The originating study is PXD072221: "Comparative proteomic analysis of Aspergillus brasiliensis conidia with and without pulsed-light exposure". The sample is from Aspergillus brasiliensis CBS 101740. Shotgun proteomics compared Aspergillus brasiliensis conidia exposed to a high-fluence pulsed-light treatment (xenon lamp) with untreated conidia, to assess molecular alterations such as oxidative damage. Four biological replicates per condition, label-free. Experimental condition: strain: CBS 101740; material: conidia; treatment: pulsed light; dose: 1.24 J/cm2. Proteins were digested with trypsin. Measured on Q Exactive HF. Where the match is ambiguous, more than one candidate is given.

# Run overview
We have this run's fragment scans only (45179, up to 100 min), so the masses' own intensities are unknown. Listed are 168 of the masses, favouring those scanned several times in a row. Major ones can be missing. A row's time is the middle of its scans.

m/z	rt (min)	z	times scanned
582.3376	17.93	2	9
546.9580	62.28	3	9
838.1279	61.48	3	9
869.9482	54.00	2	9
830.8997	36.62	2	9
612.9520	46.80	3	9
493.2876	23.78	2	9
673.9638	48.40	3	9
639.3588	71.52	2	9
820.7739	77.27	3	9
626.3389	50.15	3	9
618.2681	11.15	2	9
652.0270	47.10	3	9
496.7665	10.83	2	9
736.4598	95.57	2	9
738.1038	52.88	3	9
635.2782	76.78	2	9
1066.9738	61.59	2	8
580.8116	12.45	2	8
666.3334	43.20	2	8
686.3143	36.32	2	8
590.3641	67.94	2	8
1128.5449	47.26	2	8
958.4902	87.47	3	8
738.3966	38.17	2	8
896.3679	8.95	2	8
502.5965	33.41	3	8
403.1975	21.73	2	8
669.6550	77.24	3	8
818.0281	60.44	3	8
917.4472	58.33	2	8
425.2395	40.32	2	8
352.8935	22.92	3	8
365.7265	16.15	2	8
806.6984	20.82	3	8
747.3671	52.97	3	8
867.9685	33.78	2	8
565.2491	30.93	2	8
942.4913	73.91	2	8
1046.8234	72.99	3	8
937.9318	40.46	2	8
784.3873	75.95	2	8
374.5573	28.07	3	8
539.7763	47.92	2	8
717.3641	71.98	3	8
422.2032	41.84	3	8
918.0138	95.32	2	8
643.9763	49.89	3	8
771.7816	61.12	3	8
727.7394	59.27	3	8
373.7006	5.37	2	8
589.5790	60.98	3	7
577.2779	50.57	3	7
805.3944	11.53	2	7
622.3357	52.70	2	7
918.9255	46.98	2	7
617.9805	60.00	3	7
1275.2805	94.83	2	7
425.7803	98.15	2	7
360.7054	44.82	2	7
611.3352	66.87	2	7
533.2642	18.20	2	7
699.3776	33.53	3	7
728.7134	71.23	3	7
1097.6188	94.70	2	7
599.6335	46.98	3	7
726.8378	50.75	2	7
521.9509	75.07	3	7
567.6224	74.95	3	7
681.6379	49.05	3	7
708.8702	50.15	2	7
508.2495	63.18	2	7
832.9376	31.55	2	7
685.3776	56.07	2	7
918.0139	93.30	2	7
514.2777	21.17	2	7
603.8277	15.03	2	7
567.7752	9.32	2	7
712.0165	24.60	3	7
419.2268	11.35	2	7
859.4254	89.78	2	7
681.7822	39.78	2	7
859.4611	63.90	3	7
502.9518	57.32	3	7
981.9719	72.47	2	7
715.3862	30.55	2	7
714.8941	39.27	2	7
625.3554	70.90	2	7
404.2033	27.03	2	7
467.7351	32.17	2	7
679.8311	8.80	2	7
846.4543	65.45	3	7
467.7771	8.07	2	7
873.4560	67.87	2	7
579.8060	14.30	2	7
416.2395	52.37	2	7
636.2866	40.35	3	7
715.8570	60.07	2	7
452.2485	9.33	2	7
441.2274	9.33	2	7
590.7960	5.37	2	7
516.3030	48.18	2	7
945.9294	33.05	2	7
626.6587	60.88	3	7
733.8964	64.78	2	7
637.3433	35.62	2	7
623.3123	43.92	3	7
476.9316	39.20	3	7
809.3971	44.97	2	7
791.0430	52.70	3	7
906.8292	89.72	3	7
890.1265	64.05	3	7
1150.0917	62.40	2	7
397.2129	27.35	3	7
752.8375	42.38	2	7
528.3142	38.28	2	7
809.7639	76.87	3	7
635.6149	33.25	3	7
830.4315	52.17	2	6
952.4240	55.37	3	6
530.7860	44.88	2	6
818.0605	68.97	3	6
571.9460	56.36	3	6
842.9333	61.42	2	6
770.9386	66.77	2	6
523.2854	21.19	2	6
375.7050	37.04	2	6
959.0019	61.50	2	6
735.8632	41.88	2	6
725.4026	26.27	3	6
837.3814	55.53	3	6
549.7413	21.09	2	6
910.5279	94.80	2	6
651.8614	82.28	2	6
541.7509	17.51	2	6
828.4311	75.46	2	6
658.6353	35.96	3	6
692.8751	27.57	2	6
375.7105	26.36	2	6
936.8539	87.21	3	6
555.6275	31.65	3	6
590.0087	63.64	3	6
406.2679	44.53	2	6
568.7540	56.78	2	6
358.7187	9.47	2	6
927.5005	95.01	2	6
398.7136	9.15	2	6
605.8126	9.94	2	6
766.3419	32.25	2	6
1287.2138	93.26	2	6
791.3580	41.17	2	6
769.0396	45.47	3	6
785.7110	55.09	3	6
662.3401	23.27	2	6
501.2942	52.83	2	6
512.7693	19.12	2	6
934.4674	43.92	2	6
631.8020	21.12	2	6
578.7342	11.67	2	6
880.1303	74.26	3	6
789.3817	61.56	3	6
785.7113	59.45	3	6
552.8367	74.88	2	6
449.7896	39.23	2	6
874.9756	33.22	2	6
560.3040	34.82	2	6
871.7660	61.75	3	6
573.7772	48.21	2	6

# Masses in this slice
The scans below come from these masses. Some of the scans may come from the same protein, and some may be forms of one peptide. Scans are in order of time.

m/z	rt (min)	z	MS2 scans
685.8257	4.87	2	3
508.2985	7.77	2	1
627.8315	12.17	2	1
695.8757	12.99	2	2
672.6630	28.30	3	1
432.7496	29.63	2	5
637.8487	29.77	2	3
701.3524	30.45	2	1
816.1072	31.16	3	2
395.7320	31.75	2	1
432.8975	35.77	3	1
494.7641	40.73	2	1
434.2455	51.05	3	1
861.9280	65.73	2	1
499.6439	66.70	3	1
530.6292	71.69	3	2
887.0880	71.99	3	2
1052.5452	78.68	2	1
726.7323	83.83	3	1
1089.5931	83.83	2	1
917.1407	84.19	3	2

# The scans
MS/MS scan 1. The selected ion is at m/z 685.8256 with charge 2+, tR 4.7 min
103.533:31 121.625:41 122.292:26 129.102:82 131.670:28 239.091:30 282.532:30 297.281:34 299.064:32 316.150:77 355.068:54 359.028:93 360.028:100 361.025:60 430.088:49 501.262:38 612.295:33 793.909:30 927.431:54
Candidates, best first:
- KDEAPAEGEKPAE - 90%
Fragment ions: 316.15 is y3+ | 927.43 is y9+ | 612.30 is b6+

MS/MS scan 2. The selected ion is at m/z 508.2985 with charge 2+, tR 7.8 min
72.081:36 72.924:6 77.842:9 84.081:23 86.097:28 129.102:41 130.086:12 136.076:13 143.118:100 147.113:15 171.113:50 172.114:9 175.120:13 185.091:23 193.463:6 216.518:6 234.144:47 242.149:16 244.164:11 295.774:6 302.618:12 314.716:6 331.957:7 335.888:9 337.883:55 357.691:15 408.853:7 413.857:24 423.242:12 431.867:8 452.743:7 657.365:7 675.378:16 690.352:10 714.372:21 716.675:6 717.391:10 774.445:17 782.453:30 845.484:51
Candidates, best first:
- AVAVIRGDSK - 99%
Fragment ions: 147.11 is y1+ | 234.14 is y2+ | 675.38 is y6+ | 774.45 is y7+ | 845.48 is y8+ | 423.24 is y8++ | 171.11 is b2+ | 242.15 is b3+ | 782.45 is b8+ | 129.10 is y1-H2O+ | 130.09 is y1-NH3+ | 657.37 is y6-H2O+ | 143.12 is a2+ | 72.08 is Imm-V | 84.08 is Imm-K-NH3 | 86.10 is Imm-L/I

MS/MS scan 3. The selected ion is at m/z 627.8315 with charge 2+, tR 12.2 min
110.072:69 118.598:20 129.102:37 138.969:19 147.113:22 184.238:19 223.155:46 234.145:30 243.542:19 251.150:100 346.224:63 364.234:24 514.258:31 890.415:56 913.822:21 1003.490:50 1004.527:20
Candidates, best first:
- HLIPSAQSGESK as its M+1 isotope - 85%
Fragment ions: 147.11 is y1+ | 234.15 is y2+ | 890.42 is y9+ | 1003.49 is y10+ | 251.15 is b2+ | 364.23 is b3+ | 129.10 is y1-H2O+ | 346.22 is b3-H2O+ | 223.16 is a2+ | 110.07 is Imm-H

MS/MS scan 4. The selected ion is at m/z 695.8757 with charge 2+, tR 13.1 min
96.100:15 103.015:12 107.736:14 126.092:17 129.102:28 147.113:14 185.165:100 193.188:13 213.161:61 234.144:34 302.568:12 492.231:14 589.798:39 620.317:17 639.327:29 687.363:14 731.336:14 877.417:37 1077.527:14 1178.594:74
Candidates, best first:
- IVTSIEQKEESK - 99%
Fragment ions: 147.11 is y1+ | 234.14 is y2+ | 492.23 is y4+ | 620.32 is y5+ | 877.42 is y7+ | 1077.53 is y9+ | 1178.59 is y10+ | 589.80 is y10++ | 639.33 is y11++ | 213.16 is b2+ | 129.10 is y1-H2O+ | 185.17 is a2+ | 687.36 is prec-NH3++

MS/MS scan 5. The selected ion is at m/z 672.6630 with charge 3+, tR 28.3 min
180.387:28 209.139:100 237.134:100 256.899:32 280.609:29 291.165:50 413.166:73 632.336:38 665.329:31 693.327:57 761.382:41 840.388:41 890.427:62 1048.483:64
Candidates, best first:
- HVGDLGNFKTDAEGNAVGSK - 90%
Fragment ions: 291.17 is y3+ | 632.34 is y7+ | 761.38 is y8+ | 1048.48 is y11+ | 890.43 is y18++ | 237.13 is b2+ | 693.33 is b7+ | 840.39 is b8+ | 209.14 is a2+

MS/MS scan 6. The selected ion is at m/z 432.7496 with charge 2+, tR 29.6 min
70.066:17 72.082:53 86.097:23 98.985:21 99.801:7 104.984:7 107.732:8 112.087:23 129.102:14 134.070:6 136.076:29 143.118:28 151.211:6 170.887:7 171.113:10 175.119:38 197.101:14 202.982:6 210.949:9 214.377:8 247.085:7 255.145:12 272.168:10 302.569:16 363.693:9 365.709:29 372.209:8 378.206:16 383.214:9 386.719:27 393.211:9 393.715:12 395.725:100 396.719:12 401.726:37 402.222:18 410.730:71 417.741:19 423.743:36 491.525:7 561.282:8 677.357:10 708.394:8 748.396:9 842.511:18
Candidates, best first: no confident match

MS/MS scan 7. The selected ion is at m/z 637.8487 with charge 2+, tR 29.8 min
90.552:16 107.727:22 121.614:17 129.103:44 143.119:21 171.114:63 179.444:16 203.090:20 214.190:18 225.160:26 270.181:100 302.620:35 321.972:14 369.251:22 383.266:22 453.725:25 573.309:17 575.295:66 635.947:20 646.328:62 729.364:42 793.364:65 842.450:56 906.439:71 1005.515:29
Candidates, best first:
- VAVVLM(+15.99)AGGQGTR - 99%
Fragment ions: 575.30 is y6+ | 646.33 is y7+ | 793.36 is y8+ | 906.44 is y9+ | 453.73 is y9++ | 1005.52 is y10+ | 171.11 is b2+ | 270.18 is b3+ | 369.25 is b4+ | 729.36 is y8-CH4SO+ | 842.45 is y9-CH4SO+ | 143.12 is a2+ | 383.27 is AVVL internal

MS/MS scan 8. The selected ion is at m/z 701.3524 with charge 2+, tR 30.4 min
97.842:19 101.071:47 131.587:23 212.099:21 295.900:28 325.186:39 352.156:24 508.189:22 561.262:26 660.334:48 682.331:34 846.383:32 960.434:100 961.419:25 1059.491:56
Candidates, best first:
- LTQVNADVADAER - 90%
Fragment ions: 561.26 is y5+ | 660.33 is y6+ | 846.38 is y8+ | 960.43 is y9+ | 1059.49 is y10+ | 325.19 is b3-H2O+ | 101.07 is Imm-Q

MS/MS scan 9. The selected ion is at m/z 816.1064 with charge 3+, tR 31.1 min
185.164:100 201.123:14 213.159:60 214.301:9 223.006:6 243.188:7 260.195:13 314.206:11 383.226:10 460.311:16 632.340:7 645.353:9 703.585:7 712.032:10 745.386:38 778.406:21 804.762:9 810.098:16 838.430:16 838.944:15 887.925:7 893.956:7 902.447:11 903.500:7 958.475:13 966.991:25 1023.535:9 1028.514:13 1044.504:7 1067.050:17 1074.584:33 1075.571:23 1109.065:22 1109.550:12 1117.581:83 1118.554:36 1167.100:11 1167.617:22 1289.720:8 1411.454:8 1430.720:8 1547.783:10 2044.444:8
Compared with scan 4, the neutral mass is about 1055.56 Da heavier. Shared peaks include scan 4's b2+. Shifted by that mass, divided by the ion's charge: scan 4's y4+ to 1547.78 (y14+ here), y10++ to 1117.58 (y20++ here), y11++ to 1167.10 (y21++ here).
Candidates, best first:
- IVTSIEQKEESKGNESQVSLIK - 99%
Fragment ions: 260.20 is y2+ | 460.31 is y4+ | 903.50 is y8+ | 1074.58 is y10+ | 645.35 is y12++ | 1547.78 is y14+ | 966.99 is y17++ | 1023.54 is y18++ | 1067.05 is y19++ | 1117.58 is y20++ | 745.39 is y20+++ | 1167.10 is y21++ | 778.41 is y21+++ | 213.16 is b2+ | 314.21 is b3+ | 893.96 is y16-NH3++ | 958.48 is y17-NH3++ | 1109.07 is y20-NH3++ | 383.23 is b4-H2O+ | 1028.51 is b19-H2O++ | 185.16 is a2+ | 810.10 is prec-H2O+++ | 201.12 is VT internal

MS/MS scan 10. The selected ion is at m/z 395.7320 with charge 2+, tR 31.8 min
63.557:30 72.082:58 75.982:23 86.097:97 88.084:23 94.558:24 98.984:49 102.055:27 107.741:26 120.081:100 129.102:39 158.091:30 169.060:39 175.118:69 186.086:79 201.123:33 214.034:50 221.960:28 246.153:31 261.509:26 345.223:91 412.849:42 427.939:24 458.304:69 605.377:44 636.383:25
Candidates, best first:
- ANFLVAR - 99%
Fragment ions: 175.12 is y1+ | 246.15 is y2+ | 345.22 is y3+ | 458.30 is y4+ | 605.38 is y5+ | 186.09 is b2+ | 169.06 is b2-NH3+ | 158.09 is a2+ | 72.08 is Imm-V | 86.10 is Imm-L/I | 120.08 is Imm-F

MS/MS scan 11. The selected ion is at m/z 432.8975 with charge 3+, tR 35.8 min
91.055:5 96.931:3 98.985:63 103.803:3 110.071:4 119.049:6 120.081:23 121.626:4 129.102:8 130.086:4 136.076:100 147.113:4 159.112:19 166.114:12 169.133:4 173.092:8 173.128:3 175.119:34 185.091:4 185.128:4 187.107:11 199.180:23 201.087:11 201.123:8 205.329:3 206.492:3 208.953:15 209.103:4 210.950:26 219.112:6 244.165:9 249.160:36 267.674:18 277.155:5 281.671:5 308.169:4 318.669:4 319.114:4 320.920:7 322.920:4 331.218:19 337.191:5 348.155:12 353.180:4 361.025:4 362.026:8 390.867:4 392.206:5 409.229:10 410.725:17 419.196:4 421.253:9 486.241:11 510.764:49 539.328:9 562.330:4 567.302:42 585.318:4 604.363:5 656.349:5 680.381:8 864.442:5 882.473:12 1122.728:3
Candidates, best first:
- YLAEFAVGDRR - 90%
Fragment ions: 175.12 is y1+ | 331.22 is y2+ | 166.11 is y2++ | 337.19 is y6++ | 410.73 is y7++ | 510.76 is y9++ | 567.30 is y10++ | 277.16 is b2+ | 486.24 is y4-NH3+ | 656.35 is y6-NH3+ | 249.16 is a2+ | 173.09 is AE-CO internal | 185.13 is LA internal | 201.09 is AE internal | 219.11 is FA internal | 348.16 is AEF internal | 419.20 is AEFA internal | 120.08 is Imm-F | 136.08 is Imm-Y

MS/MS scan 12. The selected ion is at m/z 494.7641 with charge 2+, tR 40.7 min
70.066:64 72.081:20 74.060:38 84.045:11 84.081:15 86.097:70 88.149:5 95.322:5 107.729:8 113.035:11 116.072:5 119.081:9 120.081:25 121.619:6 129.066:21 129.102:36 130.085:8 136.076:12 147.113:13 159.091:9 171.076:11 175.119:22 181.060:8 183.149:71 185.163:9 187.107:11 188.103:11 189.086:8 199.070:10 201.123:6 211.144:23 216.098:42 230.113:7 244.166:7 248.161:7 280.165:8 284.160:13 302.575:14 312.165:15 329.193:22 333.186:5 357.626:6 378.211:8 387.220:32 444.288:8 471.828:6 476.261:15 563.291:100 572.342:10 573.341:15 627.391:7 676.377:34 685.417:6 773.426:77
Candidates, best first:
- TNPLSFPGR - 99%
Fragment ions: 175.12 is y1+ | 329.19 is y3+ | 476.26 is y4+ | 563.29 is y5+ | 676.38 is y6+ | 773.43 is y7+ | 387.22 is y7++ | 216.10 is b2+ | 312.17 is y3-NH3+ | 378.21 is y7-H2O++ | 199.07 is b2-NH3+ | 74.06 is a1+ | 188.10 is a2+ | 183.15 is PL-CO internal | 201.12 is LS internal | 211.14 is PL internal | 70.07 is Imm-P | 86.10 is Imm-L/I | 120.08 is Imm-F

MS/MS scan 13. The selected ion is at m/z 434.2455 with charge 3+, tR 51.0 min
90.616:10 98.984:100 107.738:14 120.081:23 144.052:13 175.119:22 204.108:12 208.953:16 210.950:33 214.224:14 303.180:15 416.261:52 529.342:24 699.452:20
Candidates, best first:
- NATESVGLILQR - 90%
Fragment ions: 175.12 is y1+ | 303.18 is y2+ | 416.26 is y3+ | 529.34 is y4+ | 699.45 is y6+

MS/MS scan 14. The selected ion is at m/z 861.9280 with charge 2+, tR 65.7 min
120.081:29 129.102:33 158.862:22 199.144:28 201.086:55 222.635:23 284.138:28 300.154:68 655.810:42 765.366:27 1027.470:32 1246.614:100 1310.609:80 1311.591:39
Candidates, best first:
- EAVIPWYVM(+15.99)TSGPTR - 90%
Fragment ions: 765.37 is y7+ | 1027.47 is y9+ | 1310.61 is y11+ | 655.81 is y11++ | 201.09 is b2+ | 300.15 is b3+ | 1246.61 is y11-CH4SO+ | 284.14 is PW internal

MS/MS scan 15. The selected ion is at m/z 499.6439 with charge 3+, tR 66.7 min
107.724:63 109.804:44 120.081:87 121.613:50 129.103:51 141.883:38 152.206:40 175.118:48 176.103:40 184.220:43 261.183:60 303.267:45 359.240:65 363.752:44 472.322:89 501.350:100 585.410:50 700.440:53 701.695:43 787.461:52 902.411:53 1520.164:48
Candidates, best first:
- LKQVQISDLLALR - 99%
Fragment ions: 175.12 is y1+ | 359.24 is y3+ | 472.32 is y4+ | 585.41 is y5+ | 700.44 is y6+ | 787.46 is y7+

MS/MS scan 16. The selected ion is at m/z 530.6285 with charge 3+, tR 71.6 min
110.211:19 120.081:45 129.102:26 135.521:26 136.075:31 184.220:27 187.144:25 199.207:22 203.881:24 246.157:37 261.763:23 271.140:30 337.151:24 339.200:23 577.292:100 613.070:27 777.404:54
Candidates, best first:
- EAATLLTLSITTEAR - 60%
Fragment ions: 246.16 is y2+ | 577.29 is y5+ | 777.40 is y7+

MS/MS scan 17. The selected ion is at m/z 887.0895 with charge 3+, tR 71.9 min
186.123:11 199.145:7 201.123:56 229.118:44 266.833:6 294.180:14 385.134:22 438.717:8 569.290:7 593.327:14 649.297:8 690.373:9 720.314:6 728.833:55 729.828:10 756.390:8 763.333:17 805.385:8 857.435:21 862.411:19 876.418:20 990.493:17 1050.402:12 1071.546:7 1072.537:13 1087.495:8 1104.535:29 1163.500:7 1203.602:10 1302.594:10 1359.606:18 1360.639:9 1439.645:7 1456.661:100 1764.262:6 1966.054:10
Candidates, best first: no confident match

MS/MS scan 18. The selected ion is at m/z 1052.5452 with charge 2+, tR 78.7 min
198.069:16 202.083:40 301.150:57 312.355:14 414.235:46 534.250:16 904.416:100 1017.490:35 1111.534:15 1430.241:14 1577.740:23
Candidates, best first:
- SNVIIFEQGVLPC(+57.02)ISNEGK - 90%
Fragment ions: 534.25 is y5+ | 904.42 is y8+ | 1017.49 is y9+ | 1577.74 is y14+ | 202.08 is b2+ | 301.15 is b3+ | 414.24 is b4+

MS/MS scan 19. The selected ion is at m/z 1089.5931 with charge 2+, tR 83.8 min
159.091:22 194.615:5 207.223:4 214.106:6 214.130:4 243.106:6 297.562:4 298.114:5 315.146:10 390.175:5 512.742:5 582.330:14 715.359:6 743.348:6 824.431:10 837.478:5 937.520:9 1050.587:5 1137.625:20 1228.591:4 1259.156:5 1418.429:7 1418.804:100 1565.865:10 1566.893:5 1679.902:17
Candidates, best first:
- LAWQNFPALSILNQPNPVR - 90%
Fragment ions: 582.33 is y5+ | 824.43 is y7+ | 937.52 is y8+ | 1050.59 is y9+ | 1137.63 is y10+ | 1418.80 is y13+ | 1565.87 is y14+ | 1679.90 is y15+ | 743.35 is b6-NH3+ | 243.11 is QN internal | 390.18 is QNF internal | 159.09 is Imm-W

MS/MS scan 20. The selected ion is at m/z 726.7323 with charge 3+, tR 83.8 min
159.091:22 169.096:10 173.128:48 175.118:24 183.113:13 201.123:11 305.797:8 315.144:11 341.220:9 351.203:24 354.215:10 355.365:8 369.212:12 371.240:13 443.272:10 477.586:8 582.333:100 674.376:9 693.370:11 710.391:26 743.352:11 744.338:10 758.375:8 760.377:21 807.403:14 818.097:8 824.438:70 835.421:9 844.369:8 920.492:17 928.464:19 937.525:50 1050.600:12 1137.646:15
The same neutral mass as scan 19, at another charge and at about the same time. The peaks in common include that scan's y5+, y7+, y8+, y9+ and y10+.
Candidates, best first:
- LAWQNFPALSILNQPNPVR - 99%
Fragment ions: 175.12 is y1+ | 371.24 is y3+ | 582.33 is y5+ | 710.39 is y6+ | 824.44 is y7+ | 937.53 is y8+ | 1050.60 is y9+ | 1137.65 is y10+ | 760.38 is b6+ | 928.46 is b8+ | 354.22 is y3-NH3+ | 693.37 is y6-NH3+ | 807.40 is y7-NH3+ | 920.49 is y8-NH3+ | 743.35 is b6-NH3+ | 169.10 is PA internal | 173.13 is LS-CO internal | 183.11 is LS-H2O internal | 201.12 is LS internal | 315.14 is WQ internal | 341.22 is ILN internal | 369.21 is PALS internal | 159.09 is Imm-W

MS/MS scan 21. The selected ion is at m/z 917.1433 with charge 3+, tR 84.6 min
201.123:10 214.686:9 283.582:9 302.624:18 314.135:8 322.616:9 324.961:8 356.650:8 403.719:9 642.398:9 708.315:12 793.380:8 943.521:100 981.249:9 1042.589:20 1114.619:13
Candidates, best first:
- LSYDEVDAAIQGTSALAVPGITADTLR as its M+2 isotope - 60%
Fragment ions: 943.52 is y9+ | 1042.59 is y10+ | 201.12 is b2+

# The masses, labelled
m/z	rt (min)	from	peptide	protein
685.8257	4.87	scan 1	KDEAPAEGEKPAE	14-3-3 domain-containing protein (A0A1L9UM95)
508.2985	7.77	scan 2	AVAVIRGDSK	Superoxide dismutase [Cu-Zn] (A0A1L9UL68)
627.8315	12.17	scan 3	HLIPSAQSGESK as its M+1 isotope	14-3-3 domain-containing protein (A0A1L9UM95)
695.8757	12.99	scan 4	IVTSIEQKEESK	14-3-3 domain-containing protein (A0A1L9UM95)
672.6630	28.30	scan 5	HVGDLGNFKTDAEGNAVGSK	Superoxide dismutase [Cu-Zn] (A0A1L9UL68)
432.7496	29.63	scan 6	unlabelled	-
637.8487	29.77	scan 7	VAVVLM(+15.99)AGGQGTR	UDP-N-acetylglucosamine diphosphorylase (A0A1L9U4I9)
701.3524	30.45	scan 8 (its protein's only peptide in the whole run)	LTQVNADVADAER	PX domain-containing protein (A0A1L9USH8) (rests on one peptide)
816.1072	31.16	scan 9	IVTSIEQKEESKGNESQVSLIK	14-3-3 domain-containing protein (A0A1L9UM95)
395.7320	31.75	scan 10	ANFLVAR	RNB domain-containing protein (A0A1L9UQA1)
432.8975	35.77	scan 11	YLAEFAVGDRR	14-3-3 domain-containing protein (A0A1L9UM95)
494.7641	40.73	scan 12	TNPLSFPGR	Stress response protein Rds1 (A0A1L9V084)
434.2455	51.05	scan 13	NATESVGLILQR	UDP-N-acetylglucosamine diphosphorylase (A0A1L9U4I9)
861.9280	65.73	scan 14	EAVIPWYVM(+15.99)TSGPTR	UDP-N-acetylglucosamine diphosphorylase (A0A1L9U4I9)
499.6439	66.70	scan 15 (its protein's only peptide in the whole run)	LKQVQISDLLALR	Zn(2)-C6 fungal-type domain-containing protein (A0A1L9USY5) (rests on one peptide)
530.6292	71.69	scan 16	EAATLLTLSITTEAR (uncertain)	Stress response protein Rds1 (A0A1L9V084), if the peptide is right
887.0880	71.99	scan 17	unlabelled	-
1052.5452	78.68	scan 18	SNVIIFEQGVLPC(+57.02)ISNEGK	UDP-N-acetylglucosamine diphosphorylase (A0A1L9U4I9)
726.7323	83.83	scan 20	LAWQNFPALSILNQPNPVR	Stress response protein Rds1 (A0A1L9V084)
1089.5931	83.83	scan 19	LAWQNFPALSILNQPNPVR	Stress response protein Rds1 (A0A1L9V084)
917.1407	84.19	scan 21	LSYDEVDAAIQGTSALAVPGITADTLR as its M+2 isotope (uncertain)	RNB domain-containing protein (A0A1L9UQA1), if the peptide is right

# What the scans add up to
- Scans 1, 3, 4, 9 and 11: 5 peptides of 14-3-3 domain-containing protein (ASPBRDRAFT_123840, A0A1L9UM95). These scans cover residues 61-82, 106-117, 130-140 and 248-260 of its 260 residues.
- Scans 2 and 5: 2 peptides of Superoxide dismutase [Cu-Zn] (ASPBRDRAFT_54311, A0A1L9UL68). These scans cover residues 4-13 and 81-100 of its 154 residues.
- Scans 7, 13, 14 and 18: 4 peptides of UDP-N-acetylglucosamine diphosphorylase (ASPBRDRAFT_48891, A0A1L9U4I9). These scans cover residues 127-139, 181-195, 213-231 and 308-319 of its 507 residues.
- Scans 12, 19 and 20: 2 peptides of Stress response protein Rds1 (ASPBRDRAFT_237071, A0A1L9V084). These scans cover residues 321-339 and 387-395 of its 500 residues. Scan 16 may belong here too.